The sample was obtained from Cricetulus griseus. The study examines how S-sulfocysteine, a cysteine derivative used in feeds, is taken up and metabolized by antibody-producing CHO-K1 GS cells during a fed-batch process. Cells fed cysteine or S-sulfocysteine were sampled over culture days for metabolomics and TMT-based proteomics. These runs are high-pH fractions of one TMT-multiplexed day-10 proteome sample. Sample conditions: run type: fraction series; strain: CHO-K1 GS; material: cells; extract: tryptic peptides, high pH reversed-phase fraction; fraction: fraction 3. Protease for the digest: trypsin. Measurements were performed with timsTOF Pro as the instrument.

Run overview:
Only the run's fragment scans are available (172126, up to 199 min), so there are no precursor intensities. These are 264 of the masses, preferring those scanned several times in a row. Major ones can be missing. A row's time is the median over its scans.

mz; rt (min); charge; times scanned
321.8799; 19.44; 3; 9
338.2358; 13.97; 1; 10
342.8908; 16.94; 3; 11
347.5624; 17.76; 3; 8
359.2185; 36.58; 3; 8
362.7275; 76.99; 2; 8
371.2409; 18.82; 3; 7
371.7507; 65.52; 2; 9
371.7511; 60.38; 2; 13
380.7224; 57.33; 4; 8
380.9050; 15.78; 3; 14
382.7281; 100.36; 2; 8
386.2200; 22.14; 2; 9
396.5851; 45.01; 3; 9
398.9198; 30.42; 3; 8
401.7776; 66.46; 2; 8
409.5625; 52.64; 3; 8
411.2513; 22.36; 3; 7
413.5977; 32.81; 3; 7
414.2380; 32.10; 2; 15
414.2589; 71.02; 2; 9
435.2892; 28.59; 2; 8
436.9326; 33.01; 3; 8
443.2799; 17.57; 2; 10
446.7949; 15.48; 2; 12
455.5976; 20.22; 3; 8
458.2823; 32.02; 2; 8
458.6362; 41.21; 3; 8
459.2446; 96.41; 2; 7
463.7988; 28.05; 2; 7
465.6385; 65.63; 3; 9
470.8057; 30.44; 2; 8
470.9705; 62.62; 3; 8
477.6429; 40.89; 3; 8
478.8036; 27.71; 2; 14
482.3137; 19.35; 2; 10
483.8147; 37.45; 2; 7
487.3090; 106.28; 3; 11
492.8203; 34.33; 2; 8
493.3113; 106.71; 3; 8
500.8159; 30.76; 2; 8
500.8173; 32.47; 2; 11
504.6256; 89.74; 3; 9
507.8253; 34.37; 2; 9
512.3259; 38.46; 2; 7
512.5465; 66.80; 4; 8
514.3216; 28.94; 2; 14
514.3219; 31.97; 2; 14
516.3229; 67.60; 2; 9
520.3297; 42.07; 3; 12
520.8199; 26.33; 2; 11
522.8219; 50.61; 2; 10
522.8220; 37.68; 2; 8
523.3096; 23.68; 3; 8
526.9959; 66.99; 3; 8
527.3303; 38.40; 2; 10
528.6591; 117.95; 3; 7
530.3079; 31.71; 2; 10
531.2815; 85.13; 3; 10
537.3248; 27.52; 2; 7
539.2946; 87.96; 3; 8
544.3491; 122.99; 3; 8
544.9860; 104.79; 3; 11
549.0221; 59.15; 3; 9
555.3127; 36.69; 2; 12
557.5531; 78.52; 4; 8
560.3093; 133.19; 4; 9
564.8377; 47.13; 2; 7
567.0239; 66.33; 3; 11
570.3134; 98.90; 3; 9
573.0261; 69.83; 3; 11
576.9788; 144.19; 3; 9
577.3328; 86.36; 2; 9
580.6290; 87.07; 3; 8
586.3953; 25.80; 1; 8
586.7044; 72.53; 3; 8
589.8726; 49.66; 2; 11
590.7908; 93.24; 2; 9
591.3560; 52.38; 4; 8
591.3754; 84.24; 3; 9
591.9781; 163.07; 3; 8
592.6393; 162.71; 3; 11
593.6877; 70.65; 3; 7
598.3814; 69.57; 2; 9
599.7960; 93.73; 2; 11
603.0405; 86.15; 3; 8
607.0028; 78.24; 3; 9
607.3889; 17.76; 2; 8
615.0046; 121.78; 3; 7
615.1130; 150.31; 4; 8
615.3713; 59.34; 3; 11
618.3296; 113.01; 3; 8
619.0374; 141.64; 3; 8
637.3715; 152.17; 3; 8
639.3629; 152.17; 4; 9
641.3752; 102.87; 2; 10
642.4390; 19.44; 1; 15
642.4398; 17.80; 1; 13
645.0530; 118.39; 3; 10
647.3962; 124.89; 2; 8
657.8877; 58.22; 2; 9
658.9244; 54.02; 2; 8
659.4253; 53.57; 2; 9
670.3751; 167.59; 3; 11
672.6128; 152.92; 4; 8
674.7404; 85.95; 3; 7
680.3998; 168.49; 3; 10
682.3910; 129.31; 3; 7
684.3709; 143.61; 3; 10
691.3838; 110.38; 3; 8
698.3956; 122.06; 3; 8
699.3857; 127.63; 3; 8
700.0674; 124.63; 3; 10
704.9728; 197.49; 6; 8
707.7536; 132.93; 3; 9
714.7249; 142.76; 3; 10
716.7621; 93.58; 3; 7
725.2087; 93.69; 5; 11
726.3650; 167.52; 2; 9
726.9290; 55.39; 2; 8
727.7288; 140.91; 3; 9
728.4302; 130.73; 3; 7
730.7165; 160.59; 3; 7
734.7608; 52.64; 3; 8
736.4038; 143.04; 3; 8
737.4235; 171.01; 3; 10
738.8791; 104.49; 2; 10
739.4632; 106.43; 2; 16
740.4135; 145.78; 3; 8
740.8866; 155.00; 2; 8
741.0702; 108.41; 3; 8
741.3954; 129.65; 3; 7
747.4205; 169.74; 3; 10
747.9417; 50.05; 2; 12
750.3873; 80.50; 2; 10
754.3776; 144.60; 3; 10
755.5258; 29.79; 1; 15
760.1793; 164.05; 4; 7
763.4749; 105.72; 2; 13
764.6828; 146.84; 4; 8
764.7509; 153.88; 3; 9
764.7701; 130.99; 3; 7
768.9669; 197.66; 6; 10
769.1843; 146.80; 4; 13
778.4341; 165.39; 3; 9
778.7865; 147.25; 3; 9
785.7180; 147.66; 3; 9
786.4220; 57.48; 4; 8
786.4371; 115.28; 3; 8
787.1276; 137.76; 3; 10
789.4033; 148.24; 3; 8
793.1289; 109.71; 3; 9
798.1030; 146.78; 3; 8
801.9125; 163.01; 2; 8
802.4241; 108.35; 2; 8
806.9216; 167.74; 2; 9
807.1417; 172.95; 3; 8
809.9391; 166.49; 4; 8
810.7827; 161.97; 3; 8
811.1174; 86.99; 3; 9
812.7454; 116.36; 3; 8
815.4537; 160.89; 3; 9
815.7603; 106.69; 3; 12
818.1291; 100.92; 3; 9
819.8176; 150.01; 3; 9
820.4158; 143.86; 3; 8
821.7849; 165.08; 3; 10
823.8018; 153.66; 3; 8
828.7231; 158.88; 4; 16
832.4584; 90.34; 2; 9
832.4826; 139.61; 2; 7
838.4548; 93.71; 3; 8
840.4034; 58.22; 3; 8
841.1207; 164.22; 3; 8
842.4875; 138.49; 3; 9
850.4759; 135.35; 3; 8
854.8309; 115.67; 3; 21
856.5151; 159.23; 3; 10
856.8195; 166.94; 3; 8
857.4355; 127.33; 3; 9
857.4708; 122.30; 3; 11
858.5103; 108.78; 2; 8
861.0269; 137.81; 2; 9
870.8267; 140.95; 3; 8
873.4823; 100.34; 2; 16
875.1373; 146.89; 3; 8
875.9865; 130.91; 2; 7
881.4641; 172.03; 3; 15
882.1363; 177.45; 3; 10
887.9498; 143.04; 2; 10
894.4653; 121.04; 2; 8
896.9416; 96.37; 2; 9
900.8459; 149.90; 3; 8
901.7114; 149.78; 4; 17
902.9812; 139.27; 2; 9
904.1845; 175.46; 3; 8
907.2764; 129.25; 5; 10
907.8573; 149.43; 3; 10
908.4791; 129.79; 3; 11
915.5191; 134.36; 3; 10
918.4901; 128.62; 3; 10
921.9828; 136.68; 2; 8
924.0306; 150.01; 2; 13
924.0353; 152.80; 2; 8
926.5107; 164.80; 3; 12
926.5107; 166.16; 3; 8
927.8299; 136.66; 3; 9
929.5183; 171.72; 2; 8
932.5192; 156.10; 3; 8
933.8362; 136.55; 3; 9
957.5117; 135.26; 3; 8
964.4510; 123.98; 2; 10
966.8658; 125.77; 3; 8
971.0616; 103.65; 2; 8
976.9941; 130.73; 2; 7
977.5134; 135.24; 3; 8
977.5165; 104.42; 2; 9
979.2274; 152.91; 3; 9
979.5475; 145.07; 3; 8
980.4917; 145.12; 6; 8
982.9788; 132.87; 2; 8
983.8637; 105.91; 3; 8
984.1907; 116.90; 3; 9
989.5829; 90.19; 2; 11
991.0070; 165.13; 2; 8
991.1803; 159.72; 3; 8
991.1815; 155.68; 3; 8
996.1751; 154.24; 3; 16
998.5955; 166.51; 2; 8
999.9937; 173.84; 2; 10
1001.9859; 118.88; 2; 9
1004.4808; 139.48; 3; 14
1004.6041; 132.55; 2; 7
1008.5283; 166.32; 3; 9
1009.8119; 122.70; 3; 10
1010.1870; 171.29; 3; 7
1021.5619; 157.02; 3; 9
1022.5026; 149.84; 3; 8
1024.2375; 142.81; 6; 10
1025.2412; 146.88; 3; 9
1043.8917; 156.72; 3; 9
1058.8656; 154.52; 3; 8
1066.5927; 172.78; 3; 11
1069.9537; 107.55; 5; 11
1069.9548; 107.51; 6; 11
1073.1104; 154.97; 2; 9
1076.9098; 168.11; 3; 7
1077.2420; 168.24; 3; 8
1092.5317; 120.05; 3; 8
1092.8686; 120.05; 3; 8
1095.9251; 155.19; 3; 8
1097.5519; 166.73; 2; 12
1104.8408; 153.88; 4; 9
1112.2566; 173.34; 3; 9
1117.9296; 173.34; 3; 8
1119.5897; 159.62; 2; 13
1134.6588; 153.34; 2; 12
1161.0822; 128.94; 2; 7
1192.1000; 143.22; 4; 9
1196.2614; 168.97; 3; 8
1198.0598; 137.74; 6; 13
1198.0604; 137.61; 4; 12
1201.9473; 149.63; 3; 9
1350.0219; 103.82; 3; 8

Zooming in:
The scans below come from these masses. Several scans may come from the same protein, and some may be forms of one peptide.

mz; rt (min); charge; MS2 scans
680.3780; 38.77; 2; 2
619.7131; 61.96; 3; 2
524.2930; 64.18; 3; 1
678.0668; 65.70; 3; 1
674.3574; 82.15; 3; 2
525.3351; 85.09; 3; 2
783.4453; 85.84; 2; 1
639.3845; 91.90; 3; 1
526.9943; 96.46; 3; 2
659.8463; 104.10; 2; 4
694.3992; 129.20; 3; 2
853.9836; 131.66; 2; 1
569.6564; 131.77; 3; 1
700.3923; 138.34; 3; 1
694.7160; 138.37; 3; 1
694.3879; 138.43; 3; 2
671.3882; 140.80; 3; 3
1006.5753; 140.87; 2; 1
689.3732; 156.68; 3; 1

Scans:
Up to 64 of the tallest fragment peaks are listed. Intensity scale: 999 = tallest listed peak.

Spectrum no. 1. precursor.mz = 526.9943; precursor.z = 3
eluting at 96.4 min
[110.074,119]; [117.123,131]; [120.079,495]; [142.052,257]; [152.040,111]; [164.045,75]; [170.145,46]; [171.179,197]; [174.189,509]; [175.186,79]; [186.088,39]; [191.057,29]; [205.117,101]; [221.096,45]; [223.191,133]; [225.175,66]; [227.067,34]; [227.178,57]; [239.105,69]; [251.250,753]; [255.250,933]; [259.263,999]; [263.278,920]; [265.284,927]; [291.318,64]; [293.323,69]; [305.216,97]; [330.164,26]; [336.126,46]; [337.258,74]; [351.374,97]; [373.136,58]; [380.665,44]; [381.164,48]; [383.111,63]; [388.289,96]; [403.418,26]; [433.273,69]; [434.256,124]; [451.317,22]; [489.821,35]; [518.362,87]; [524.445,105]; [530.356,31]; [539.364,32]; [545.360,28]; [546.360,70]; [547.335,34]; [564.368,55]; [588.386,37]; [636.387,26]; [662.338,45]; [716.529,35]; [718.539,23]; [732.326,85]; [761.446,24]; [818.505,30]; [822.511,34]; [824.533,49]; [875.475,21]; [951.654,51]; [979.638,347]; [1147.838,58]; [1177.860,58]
Labelled peaks: -
Possible peptides: unassigned

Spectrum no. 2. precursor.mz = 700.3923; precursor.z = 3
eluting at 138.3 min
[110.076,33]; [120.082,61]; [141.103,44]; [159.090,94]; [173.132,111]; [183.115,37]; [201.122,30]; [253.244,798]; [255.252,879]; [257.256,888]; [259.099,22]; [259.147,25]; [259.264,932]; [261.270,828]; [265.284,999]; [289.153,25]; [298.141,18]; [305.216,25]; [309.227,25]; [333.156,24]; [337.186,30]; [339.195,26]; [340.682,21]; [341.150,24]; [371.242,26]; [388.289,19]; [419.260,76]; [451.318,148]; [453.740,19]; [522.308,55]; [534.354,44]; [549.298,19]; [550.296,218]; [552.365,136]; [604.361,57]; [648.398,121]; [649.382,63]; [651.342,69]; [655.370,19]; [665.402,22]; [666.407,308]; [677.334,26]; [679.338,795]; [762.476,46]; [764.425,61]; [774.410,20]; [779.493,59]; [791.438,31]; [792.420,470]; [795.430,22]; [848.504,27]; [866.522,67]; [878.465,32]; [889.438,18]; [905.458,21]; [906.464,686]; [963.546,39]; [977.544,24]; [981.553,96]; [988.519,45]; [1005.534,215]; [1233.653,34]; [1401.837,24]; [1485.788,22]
Labelled peaks: 679.338 b3, 906.464 b5, 792.420 b4, 666.407 y3, 550.296 b2, 1005.534 b6, 451.318 y1, 552.365 y2, 648.398 y3-H2O, 981.553 y6, 419.260 b1, 651.342 a3, 866.522 y5, 649.382 y3-NH3, 764.425 a4, 779.493 y4, 534.354 y2-H2O, 963.546 y6-H2O, 1233.653 b8, 878.465 a5, 848.504 y5-H2O, 305.216 tag ion, 977.544 a6, 774.410 b4-H2O, 889.438 b5-NH3
Possible peptides:
1. [TMTpro]-NMELNVLDSLNTK[TMTpro] - very strong, 99%

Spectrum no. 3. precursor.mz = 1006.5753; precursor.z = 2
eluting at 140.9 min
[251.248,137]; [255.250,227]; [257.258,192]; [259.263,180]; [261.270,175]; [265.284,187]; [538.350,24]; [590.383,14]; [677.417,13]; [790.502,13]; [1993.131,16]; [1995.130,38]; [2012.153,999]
Labelled peaks: 2012.153 parent, 538.350 y2, 590.383 b3, 790.502 b5, 677.417 b4
Possible peptides:
1. [TMTpro]-TLASLAQELQDSK[TMTpro] - strong, 90%

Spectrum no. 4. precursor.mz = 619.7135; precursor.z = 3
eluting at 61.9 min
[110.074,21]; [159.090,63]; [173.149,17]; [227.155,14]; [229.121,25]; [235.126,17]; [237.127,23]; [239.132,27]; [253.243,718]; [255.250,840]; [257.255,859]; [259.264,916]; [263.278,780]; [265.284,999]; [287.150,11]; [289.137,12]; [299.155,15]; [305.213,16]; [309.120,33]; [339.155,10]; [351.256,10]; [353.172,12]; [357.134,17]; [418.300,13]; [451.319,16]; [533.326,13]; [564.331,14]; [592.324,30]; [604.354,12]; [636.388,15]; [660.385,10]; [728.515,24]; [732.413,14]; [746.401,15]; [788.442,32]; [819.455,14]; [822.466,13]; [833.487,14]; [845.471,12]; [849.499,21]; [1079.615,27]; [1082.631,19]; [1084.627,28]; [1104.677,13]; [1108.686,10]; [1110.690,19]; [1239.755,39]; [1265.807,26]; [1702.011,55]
Labelled peaks: 592.324 b3, 1265.807 y6, 451.319 y1, 305.213 tag ion, 746.401 b5, 564.331 a3, 845.471 b6
Possible peptides:
1. [TMTpro]-EGTPGVEK[TMTpro]K[TMTpro] - strong, 90%

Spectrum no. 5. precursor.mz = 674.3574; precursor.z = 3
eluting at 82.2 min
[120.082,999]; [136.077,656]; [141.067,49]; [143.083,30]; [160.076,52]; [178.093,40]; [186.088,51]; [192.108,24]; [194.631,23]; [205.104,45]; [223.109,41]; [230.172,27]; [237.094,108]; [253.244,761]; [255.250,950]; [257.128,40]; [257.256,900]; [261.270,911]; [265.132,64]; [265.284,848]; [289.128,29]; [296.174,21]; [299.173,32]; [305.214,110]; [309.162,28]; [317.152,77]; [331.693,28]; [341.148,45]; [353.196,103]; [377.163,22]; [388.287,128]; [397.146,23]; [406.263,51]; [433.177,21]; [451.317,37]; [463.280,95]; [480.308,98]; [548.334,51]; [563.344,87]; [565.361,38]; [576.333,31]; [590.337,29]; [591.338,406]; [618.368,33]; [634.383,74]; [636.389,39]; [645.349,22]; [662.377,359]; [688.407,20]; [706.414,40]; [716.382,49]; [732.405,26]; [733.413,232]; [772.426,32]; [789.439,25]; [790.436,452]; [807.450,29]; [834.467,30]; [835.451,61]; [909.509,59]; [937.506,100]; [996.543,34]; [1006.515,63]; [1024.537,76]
Labelled peaks: 136.077 Y immonium, 591.338 b3, 662.377 b4, 733.413 y4-H2O, 305.214 tag ion, 463.280 b2, 563.344 a3, 634.383 a4, 835.451 y5-NH3, 548.334 y2-NH3, 406.263 b1, 636.389 y3, 565.361 y2, 451.317 y1, 834.467 y5-H2O, 645.349 b4-NH3
Possible peptides:
1. [TMTpro]-TGQASGSLYTDANK[TMTpro] - strong, 90%

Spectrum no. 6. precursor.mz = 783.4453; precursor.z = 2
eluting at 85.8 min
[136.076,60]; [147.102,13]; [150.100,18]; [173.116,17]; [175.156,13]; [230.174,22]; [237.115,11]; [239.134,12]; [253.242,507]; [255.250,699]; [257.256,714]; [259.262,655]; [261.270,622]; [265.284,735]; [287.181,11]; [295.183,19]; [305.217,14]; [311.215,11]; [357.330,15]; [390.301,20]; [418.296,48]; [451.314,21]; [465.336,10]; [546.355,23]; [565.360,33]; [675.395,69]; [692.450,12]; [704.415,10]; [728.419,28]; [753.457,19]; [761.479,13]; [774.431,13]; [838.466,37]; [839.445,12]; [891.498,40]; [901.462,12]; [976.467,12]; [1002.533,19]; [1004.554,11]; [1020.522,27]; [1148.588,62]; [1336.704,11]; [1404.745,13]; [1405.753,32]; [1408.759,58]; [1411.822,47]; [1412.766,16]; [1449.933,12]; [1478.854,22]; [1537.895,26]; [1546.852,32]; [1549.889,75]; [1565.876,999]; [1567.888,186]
Labelled peaks: 1565.876 parent, 675.395 b3, 1148.588 y6, 136.076 Y immonium, 418.296 b1, 891.498 y4, 838.466 b4, 565.360 y2, 728.419 y3, 1020.522 y5, 546.355 b2, 451.314 y1, 390.301 a1, 1002.533 y5-H2O, 774.431 parent-H2O++
Possible peptides:
1. [TMTpro]-IQEYYNK[TMTpro] - strong, 90%

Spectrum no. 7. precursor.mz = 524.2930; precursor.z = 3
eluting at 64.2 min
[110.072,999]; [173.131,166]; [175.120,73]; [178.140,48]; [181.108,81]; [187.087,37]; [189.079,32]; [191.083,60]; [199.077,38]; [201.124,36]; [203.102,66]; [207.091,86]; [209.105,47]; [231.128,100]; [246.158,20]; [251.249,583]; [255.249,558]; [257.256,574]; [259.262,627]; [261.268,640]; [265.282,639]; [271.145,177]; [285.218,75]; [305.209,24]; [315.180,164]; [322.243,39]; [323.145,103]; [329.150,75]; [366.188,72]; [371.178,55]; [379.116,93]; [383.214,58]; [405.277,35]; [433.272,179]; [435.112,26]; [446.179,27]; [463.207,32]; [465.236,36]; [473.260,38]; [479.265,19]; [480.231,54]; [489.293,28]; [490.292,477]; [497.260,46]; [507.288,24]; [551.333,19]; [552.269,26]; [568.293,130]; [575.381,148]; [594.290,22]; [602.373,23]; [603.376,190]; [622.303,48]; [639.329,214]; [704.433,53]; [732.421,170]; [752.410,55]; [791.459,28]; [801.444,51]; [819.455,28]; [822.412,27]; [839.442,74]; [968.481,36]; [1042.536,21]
Labelled peaks: 110.072 H immonium, 490.292 b2, 639.329 y6, 603.376 b3, 433.272 b1, 732.421 b4, 575.381 a3, 568.293 y5, 323.145 int(ANH), 839.442 y8, 175.120 y1, 366.188 y3-NH3, 383.214 y3, 752.410 y7, 480.231 y4-NH3, 801.444 b5-H2O, 622.303 y6-NH3, 497.260 y4, 473.260 b2-NH3, 968.481 y9, 405.277 a1, 819.455 b5, 791.459 a5, 822.412 y8-NH3, 246.158 y2
Possible peptides:
1. [TMTpro]-QGLESLAANHAR - very strong, 99%

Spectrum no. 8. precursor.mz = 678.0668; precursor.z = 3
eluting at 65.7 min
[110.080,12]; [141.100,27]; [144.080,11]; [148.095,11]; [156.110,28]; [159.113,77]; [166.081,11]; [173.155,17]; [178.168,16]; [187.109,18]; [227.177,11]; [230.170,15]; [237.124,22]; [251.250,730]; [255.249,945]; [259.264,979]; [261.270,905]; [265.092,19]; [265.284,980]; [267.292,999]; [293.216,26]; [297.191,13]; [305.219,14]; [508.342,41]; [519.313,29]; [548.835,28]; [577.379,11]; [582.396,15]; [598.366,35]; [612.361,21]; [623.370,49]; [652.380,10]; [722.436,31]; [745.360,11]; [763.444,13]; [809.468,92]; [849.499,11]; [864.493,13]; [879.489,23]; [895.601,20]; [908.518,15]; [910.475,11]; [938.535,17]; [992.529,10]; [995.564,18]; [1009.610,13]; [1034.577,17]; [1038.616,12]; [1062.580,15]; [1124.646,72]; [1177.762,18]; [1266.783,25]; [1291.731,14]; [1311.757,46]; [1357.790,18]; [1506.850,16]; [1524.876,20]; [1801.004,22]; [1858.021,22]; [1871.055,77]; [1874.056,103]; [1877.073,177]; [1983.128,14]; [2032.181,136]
Labelled peaks: 2032.181 parent, 809.468 y5, 1124.646 b5, 623.370 y3, 508.342 y2, 722.436 y4, 519.313 b4++, 612.361 b6++, 895.601 a3, 1524.876 b9, 995.564 y7, 1506.850 b9-H2O
Possible peptides:
1. [TMTpro]-K[TMTpro]GENSVSVDGK[TMTpro] - strong, 90%

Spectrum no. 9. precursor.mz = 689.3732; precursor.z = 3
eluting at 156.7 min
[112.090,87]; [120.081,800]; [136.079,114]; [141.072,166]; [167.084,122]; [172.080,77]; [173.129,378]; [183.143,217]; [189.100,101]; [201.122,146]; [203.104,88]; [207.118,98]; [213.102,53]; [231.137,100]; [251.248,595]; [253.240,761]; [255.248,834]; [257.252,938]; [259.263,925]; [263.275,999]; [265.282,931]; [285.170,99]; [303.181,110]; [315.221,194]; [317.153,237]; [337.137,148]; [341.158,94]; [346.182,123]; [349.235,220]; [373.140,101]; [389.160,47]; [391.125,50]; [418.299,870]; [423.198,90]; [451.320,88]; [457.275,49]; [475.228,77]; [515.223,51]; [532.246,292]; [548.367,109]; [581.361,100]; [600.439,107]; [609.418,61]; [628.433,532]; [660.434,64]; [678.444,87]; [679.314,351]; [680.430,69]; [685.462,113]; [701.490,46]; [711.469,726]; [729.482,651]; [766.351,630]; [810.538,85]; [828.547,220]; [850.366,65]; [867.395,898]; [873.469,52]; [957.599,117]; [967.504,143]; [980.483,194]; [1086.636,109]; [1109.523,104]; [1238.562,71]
Labelled peaks: 867.395 y8, 418.299 b1, 120.081 F immonium, 711.469 b4-H2O, 729.482 b4, 766.351 y7, 628.433 b3, 173.129 int(TV-CO), 679.314 y6, 532.246 y5, 828.547 b5, 980.483 y9, 201.122 int(TV), 346.182 y3, 957.599 b6, 1086.636 b7, 600.439 a3, 1109.523 y10, 810.538 b5-H2O, 475.228 y4, 1238.562 y11, 850.366 y8-NH3, 515.223 y5-NH3, 701.490 a4
Possible peptides:
1. [TMTpro]-LPLTVEEITSFGEGNR - very strong, 99%

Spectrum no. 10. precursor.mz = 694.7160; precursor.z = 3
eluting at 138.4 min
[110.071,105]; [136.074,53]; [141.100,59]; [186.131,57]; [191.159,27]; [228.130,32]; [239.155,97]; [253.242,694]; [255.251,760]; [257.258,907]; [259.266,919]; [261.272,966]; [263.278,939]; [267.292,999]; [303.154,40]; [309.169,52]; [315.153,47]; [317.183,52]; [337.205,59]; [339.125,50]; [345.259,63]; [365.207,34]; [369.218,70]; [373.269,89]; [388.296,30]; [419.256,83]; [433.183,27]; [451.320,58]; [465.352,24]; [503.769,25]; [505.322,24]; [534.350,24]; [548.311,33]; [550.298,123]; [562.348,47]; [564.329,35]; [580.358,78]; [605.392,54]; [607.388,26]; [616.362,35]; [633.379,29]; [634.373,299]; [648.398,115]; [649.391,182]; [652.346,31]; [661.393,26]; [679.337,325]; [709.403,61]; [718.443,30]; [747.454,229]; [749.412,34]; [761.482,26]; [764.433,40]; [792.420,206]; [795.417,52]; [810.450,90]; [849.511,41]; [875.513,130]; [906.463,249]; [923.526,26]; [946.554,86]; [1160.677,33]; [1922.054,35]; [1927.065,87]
Labelled peaks: 679.337 b3, 906.463 b5, 792.420 b4, 649.391 y3, 550.298 b2, 419.256 b1, 451.320 y1, 849.511 y5, 764.433 a4, 534.350 y2-H2O
Possible peptides:
1. [TMTpro]-NMELNVLDSLN[Ammonia-loss]TK[TMTpro] - very weak, 30%

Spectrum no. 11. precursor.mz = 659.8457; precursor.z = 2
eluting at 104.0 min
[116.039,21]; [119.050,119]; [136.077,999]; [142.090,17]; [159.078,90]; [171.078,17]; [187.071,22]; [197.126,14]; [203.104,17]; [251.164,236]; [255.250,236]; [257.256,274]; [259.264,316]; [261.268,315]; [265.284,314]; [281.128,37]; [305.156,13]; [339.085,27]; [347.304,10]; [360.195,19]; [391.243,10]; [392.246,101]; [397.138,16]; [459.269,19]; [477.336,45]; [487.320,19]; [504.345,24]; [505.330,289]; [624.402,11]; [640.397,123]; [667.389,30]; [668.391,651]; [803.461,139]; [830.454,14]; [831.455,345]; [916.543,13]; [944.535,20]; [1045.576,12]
Labelled peaks: -
Possible peptides: not identified

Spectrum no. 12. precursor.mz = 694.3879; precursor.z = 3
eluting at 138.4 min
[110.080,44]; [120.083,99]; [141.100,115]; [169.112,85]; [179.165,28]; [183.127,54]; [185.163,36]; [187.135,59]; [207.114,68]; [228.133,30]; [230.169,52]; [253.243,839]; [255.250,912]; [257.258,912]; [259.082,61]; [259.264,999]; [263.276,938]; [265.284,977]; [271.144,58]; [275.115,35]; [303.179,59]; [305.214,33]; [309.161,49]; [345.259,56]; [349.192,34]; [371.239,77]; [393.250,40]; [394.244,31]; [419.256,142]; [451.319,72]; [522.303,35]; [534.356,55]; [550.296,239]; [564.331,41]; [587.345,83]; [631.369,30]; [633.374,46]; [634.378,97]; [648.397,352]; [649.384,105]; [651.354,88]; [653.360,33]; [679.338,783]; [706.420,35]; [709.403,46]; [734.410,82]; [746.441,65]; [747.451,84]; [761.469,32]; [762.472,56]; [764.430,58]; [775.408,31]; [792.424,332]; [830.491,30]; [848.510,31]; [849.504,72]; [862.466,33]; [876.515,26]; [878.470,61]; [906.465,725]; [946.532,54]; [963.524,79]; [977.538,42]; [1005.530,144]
Compared with scan 2, this peptide measures about 18.01 Da lighter. Shared peaks include that scan's b1, b2, b3, b4, b5, b6 and y1. Shifted by that mass: that scan's y2 to 534.356, y3 to 648.397, y5 to 848.510.
Labelled peaks: 679.338 b3, 906.465 b5, 648.397 y3, 792.424 b4, 550.296 b2, 1005.530 b6, 419.256 b1, 451.319 y1, 878.470 a5, 764.430 a4, 534.356 y2, 977.538 a6, 522.303 a2, 305.214 tag ion, 848.510 y5, 631.369 y3-NH3
Possible peptides:
1. [TMTpro]-NMELNVLDSLNT[Dehydrated]K[TMTpro] - strong, 90%

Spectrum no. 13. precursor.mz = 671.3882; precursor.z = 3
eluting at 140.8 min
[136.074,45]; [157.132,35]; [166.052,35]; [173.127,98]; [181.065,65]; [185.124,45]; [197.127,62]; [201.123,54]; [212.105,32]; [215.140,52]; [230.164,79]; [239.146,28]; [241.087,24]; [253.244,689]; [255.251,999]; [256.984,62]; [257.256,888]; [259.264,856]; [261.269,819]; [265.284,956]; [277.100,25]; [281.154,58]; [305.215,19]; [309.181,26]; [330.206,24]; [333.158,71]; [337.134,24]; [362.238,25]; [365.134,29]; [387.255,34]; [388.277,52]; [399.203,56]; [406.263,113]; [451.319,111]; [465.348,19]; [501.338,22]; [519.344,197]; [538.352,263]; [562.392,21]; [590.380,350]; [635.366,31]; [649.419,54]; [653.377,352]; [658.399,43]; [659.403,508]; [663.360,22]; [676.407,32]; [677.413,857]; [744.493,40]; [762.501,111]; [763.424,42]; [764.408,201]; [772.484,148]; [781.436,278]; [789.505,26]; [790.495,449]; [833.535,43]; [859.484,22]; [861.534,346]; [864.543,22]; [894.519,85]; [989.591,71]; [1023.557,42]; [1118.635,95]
Same neutral mass as scan 3, in a different charge state and at about the same time. Recurring here: scan 3's b3, b4, b5 and y2.
Labelled peaks: 677.413 b4, 659.403 b4-H2O, 790.495 b5, 653.377 y3, 590.380 b3, 861.534 b6, 781.436 y4, 538.352 y2, 764.408 y4-NH3, 519.344 b2, 772.484 b5-H2O, 406.263 b1, 451.319 y1, 762.501 a5, 173.127 int(SL-CO), 1118.635 b8, 894.519 y5, 989.591 b7, 649.419 a4, 201.123 int(SL), 833.535 a6, 763.424 y4-H2O, 1023.557 y6, 635.366 y3-H2O, 501.338 b2-H2O, 562.392 a3, 305.215 tag ion
Possible peptides:
1. [TMTpro]-TLASLAQELQDSK[TMTpro] - very strong, 99%

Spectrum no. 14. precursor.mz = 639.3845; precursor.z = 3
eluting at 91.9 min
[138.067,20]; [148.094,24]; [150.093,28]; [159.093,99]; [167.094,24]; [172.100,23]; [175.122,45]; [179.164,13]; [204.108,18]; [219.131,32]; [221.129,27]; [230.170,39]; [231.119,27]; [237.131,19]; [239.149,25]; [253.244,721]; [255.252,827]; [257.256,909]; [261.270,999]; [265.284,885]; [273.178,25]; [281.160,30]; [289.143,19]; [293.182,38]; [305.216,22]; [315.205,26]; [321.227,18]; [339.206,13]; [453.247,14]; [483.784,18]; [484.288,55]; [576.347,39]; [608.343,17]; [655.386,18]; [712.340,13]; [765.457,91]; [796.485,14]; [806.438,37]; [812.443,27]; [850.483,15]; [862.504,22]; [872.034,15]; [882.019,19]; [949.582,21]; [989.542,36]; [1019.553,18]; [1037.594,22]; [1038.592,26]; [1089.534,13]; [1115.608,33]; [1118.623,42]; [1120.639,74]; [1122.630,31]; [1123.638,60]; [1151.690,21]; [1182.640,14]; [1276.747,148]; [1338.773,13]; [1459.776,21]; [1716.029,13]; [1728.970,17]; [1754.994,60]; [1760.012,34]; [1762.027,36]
Labelled peaks: 159.093 W immonium, 765.457 y3, 484.288 b3++, 576.347 b5++, 305.216 tag ion, 949.582 y5, 1151.690 b5
Possible peptides:
1. [TMTpro]-DK[TMTpro]DALWQK[TMTpro] - strong, 90%

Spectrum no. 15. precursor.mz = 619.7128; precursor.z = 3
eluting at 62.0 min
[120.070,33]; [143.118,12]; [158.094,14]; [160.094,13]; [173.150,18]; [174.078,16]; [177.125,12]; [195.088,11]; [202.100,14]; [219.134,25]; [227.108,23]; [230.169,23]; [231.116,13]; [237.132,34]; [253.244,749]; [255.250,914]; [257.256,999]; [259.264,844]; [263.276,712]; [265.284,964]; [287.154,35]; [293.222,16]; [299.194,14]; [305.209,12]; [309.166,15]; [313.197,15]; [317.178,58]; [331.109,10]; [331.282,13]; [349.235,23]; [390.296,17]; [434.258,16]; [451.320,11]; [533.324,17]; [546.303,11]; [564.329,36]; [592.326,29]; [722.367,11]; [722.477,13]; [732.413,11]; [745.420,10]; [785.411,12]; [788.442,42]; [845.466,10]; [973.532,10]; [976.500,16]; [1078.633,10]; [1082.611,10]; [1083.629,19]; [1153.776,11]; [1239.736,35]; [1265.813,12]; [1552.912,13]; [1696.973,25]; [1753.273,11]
Same precursor as scan 4 and at about the same time. Shared peaks include that scan's b3, b6, y1 and y6.
Labelled peaks: 564.329 a3, 592.326 b3, 434.258 b1, 1265.813 y6, 451.320 y1, 845.466 b6
Possible peptides:
1. [TMTpro]-EGTPGVEK[TMTpro]K[TMTpro] - strong, 90%

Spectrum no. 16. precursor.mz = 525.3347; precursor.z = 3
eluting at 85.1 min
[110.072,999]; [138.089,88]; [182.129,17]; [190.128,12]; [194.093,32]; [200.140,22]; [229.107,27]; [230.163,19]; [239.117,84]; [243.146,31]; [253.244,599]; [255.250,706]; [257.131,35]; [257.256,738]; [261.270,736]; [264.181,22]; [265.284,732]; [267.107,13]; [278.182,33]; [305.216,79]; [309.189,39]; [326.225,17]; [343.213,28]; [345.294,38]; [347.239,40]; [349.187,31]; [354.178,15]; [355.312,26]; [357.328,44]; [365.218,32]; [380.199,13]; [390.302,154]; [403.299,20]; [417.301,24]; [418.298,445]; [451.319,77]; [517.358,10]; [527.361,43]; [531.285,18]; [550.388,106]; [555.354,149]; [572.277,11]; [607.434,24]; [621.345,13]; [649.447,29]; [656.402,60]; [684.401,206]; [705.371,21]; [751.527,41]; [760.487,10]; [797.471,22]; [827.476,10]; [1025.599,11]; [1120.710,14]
Labelled peaks: 110.072 H immonium, 418.298 b1, 684.401 b3, 390.302 a1, 555.354 b2, 550.388 y2, 305.216 tag ion, 451.319 y1, 656.402 a3, 527.361 a2, 278.182 b2++, 649.447 y3, 760.487 y4-NH3
Possible peptides:
1. [TMTpro]-IHEIQVVK[TMTpro] - very strong, 99%

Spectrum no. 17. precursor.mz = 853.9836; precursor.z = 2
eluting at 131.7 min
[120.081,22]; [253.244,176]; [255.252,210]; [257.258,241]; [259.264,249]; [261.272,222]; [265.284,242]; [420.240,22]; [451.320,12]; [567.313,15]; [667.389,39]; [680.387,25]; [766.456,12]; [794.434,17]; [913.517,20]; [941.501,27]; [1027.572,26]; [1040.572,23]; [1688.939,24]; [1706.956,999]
Labelled peaks: 1706.956 parent, 667.389 y3, 941.501 b5, 1027.572 y6, 680.387 b3, 1040.572 b6, 120.081 F immonium, 420.240 b1, 913.517 y5, 794.434 b4, 567.313 b2, 451.320 y1, 766.456 y4
Possible peptides:
1. [TMTpro]-DFINFVSEK[TMTpro] - strong, 90%

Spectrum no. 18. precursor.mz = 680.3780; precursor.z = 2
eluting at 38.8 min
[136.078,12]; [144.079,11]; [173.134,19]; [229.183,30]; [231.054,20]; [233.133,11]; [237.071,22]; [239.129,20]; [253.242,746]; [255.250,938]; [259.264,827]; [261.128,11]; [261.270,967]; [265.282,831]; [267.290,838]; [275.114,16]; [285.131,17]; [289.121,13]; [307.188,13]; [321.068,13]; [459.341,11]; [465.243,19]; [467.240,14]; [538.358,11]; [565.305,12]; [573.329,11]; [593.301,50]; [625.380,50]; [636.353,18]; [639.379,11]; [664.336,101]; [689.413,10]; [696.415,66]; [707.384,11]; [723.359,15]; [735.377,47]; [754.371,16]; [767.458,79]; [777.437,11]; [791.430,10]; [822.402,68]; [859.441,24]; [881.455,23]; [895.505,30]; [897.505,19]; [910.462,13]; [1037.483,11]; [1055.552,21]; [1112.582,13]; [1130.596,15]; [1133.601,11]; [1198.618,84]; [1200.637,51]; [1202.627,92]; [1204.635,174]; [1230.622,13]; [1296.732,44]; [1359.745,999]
Labelled peaks: 1359.745 parent, 664.336 b3, 767.458 y5, 822.402 b5, 696.415 y4, 593.301 b2, 625.380 y3, 735.377 b4, 895.505 y6, 465.243 b1, 636.353 a3, 565.305 a2, 707.384 a4, 538.358 y2
Possible peptides:
1. [TMTpro]-C[Carbamidomethyl]QAASSK[TMTpro] - strong, 90%

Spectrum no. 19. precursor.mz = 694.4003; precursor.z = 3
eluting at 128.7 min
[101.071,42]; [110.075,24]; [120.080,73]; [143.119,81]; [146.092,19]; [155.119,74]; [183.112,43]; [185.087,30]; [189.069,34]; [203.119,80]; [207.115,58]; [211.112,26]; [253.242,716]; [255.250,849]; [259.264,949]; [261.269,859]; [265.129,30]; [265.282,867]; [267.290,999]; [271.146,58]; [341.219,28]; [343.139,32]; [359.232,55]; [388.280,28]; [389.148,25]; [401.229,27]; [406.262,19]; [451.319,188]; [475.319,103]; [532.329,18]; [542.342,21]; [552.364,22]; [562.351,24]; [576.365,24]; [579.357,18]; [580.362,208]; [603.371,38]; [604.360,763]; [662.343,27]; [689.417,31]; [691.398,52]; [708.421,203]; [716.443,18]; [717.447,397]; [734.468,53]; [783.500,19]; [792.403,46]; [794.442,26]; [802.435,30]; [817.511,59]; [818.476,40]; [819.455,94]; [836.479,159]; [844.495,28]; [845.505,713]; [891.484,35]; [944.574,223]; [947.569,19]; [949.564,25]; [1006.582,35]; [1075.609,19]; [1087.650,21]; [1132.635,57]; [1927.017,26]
Labelled peaks: 604.360 b3, 845.505 b5, 717.447 b4, 944.574 b6, 580.362 y2, 708.421 y3, 451.319 y1, 836.479 y4, 475.319 b2, 819.455 y4-NH3, 817.511 a5, 1132.635 b8, 691.398 y3-NH3, 101.071 Q immonium, 818.476 y4-H2O, 1006.582 y6, 341.219 int(LQV), 949.564 y5, 562.351 y2-H2O, 576.365 a3, 1075.609 b7
Possible peptides:
1. [TMTpro]-GLELQVMGLQQEK[TMTpro] - very strong, 99%

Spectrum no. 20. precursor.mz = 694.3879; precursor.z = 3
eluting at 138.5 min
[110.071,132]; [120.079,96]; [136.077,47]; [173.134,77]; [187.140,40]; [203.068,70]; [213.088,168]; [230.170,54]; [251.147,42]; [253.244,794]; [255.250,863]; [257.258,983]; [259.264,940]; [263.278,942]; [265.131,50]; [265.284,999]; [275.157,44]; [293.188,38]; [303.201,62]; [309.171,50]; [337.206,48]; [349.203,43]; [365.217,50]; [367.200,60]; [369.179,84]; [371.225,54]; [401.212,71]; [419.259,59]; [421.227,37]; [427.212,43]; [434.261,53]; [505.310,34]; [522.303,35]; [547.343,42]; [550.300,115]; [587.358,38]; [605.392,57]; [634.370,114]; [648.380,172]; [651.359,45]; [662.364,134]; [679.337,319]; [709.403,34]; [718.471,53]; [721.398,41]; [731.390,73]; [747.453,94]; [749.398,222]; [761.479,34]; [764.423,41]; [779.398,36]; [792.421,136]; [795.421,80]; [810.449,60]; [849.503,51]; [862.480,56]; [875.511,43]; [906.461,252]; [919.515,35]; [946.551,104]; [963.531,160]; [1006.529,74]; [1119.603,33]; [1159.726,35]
Labelled peaks: 679.337 b3, 906.461 b5, 963.531 y6, 792.421 b4, 550.300 b2, 419.259 b1, 764.423 a4, 522.303 a2, 761.479 y4
Possible peptides:
1. [TMTpro]-NMELNVLDSLNT[Dehydrated]K[TMTpro] - very weak, 30%

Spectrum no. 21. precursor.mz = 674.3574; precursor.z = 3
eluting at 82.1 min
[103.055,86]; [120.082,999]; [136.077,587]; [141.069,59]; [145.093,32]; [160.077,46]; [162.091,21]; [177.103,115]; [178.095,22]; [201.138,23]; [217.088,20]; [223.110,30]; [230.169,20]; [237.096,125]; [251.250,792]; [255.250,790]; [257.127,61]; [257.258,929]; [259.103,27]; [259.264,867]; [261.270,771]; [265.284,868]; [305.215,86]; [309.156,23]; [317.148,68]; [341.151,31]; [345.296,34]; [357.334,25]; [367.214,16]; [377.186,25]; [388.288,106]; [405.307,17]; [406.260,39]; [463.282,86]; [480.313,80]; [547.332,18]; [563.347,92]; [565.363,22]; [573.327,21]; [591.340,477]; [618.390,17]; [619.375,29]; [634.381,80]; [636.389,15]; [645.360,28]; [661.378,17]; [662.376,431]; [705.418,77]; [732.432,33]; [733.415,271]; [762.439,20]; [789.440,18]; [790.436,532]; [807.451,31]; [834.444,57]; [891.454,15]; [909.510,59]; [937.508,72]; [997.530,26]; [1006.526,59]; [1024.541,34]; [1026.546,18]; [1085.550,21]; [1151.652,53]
The same precursor as scan 5 and at about the same time. Shared peaks include that scan's b1, b2, b3, b4 and y2.
Labelled peaks: 136.077 Y immonium, 591.340 b3, 662.376 b4, 733.415 y4-H2O, 563.347 a3, 463.282 b2, 305.215 tag ion, 634.381 a4, 406.260 b1, 619.375 y3-NH3, 997.530 y6-H2O, 565.363 y2, 573.327 b3-H2O, 618.390 y3-H2O, 367.214 y4-H2O++
Possible peptides:
1. [TMTpro]-TGQASGSLYTDANK[TMTpro] - strong, 90%

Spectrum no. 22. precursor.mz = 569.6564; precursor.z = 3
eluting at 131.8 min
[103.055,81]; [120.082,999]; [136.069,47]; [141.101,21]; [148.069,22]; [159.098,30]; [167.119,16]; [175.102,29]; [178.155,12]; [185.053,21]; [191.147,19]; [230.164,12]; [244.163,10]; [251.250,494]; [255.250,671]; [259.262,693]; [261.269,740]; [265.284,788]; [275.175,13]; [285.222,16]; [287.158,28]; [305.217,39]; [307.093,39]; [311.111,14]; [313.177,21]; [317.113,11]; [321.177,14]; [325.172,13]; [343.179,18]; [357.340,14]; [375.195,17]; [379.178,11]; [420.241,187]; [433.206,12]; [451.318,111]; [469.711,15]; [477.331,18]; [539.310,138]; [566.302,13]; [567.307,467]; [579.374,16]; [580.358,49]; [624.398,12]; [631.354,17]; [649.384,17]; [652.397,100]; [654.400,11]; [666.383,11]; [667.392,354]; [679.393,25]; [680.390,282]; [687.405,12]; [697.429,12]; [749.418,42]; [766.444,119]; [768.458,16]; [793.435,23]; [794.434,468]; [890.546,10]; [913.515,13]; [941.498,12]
The same neutral mass as scan 17, in a different charge state and at about the same time. Recurring here: scan 17's b1, b2, b3, b4, b5, y1 and y3.
Labelled peaks: 120.082 F immonium, 794.434 b4, 567.307 b2, 667.392 y3, 680.390 b3, 420.241 b1, 539.310 a2, 451.318 y1, 652.397 a3, 580.358 y2, 649.384 y3-H2O, 941.498 b5
Possible peptides:
1. [TMTpro]-DFINFVSEK[TMTpro] - very strong, 99%

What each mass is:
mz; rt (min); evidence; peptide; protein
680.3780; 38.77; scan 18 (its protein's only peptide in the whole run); [TMTpro]-C[Carbamidomethyl]QAASSK[TMTpro]; Optic atrophy 3 (A0A8C2MH75) (rests on one peptide)
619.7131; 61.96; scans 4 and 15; [TMTpro]-EGTPGVEK[TMTpro]K[TMTpro]; Ap3d1
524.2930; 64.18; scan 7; [TMTpro]-QGLESLAANHAR; Yars2
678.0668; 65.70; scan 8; [TMTpro]-K[TMTpro]GENSVSVDGK[TMTpro]; Ap3d1
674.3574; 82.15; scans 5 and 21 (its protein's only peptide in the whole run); [TMTpro]-TGQASGSLYTDANK[TMTpro]; Cytochrome c-like (A0A9J7JAD5) (rests on one peptide)
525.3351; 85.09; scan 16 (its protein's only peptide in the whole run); [TMTpro]-IHEIQVVK[TMTpro]; Mrpl19 (rests on one peptide)
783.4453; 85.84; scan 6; [TMTpro]-IQEYYNK[TMTpro]; FYVE and coiled-coil domain-containing protein 1 (G3HWT7)
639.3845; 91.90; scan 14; [TMTpro]-DK[TMTpro]DALWQK[TMTpro]; FYVE and coiled-coil domain-containing protein 1 (G3HWT7)
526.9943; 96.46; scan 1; unlabelled; -
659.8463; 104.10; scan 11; unlabelled; -
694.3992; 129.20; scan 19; [TMTpro]-GLELQVMGLQQEK[TMTpro]; FYVE and coiled-coil domain-containing protein 1 (G3HWT7)
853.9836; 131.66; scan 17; [TMTpro]-DFINFVSEK[TMTpro]; Tmx1
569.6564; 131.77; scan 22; [TMTpro]-DFINFVSEK[TMTpro]; Tmx1
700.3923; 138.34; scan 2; [TMTpro]-NMELNVLDSLNTK[TMTpro]; Ap3d1
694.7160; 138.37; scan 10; [TMTpro]-NMELNVLDSLN[Ammonia-loss]TK[TMTpro] (only a guess); Ap3d1, if the peptide is right
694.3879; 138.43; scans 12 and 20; [TMTpro]-NMELNVLDSLNT[Dehydrated]K[TMTpro]; Ap3d1
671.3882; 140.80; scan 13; [TMTpro]-TLASLAQELQDSK[TMTpro]; FYVE and coiled-coil domain-containing protein 1 (G3HWT7)
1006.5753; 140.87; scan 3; [TMTpro]-TLASLAQELQDSK[TMTpro]; FYVE and coiled-coil domain-containing protein 1 (G3HWT7)
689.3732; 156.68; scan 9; [TMTpro]-LPLTVEEITSFGEGNR; FYVE and coiled-coil domain-containing protein 1 (G3HWT7)

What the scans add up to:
- Scans 2, 4, 8, 12 and 15: 3 peptides of AP-3 complex subunit delta-1 (Ap3d1, G3HFA8). These scans cover residues 829-837, 1009-1021 and 1168-1178 of its 1199 residues. Scans 10 and 20 may belong here too.
- Scans 3, 6, 9, 13, 14 and 19: 5 peptides of FYVE and coiled-coil domain-containing protein 1 (I79_015451, G3HWT7). These scans cover residues 935-947, 956-968, 1112-1118, 1157-1164 and 1360-1375 of its 1488 residues.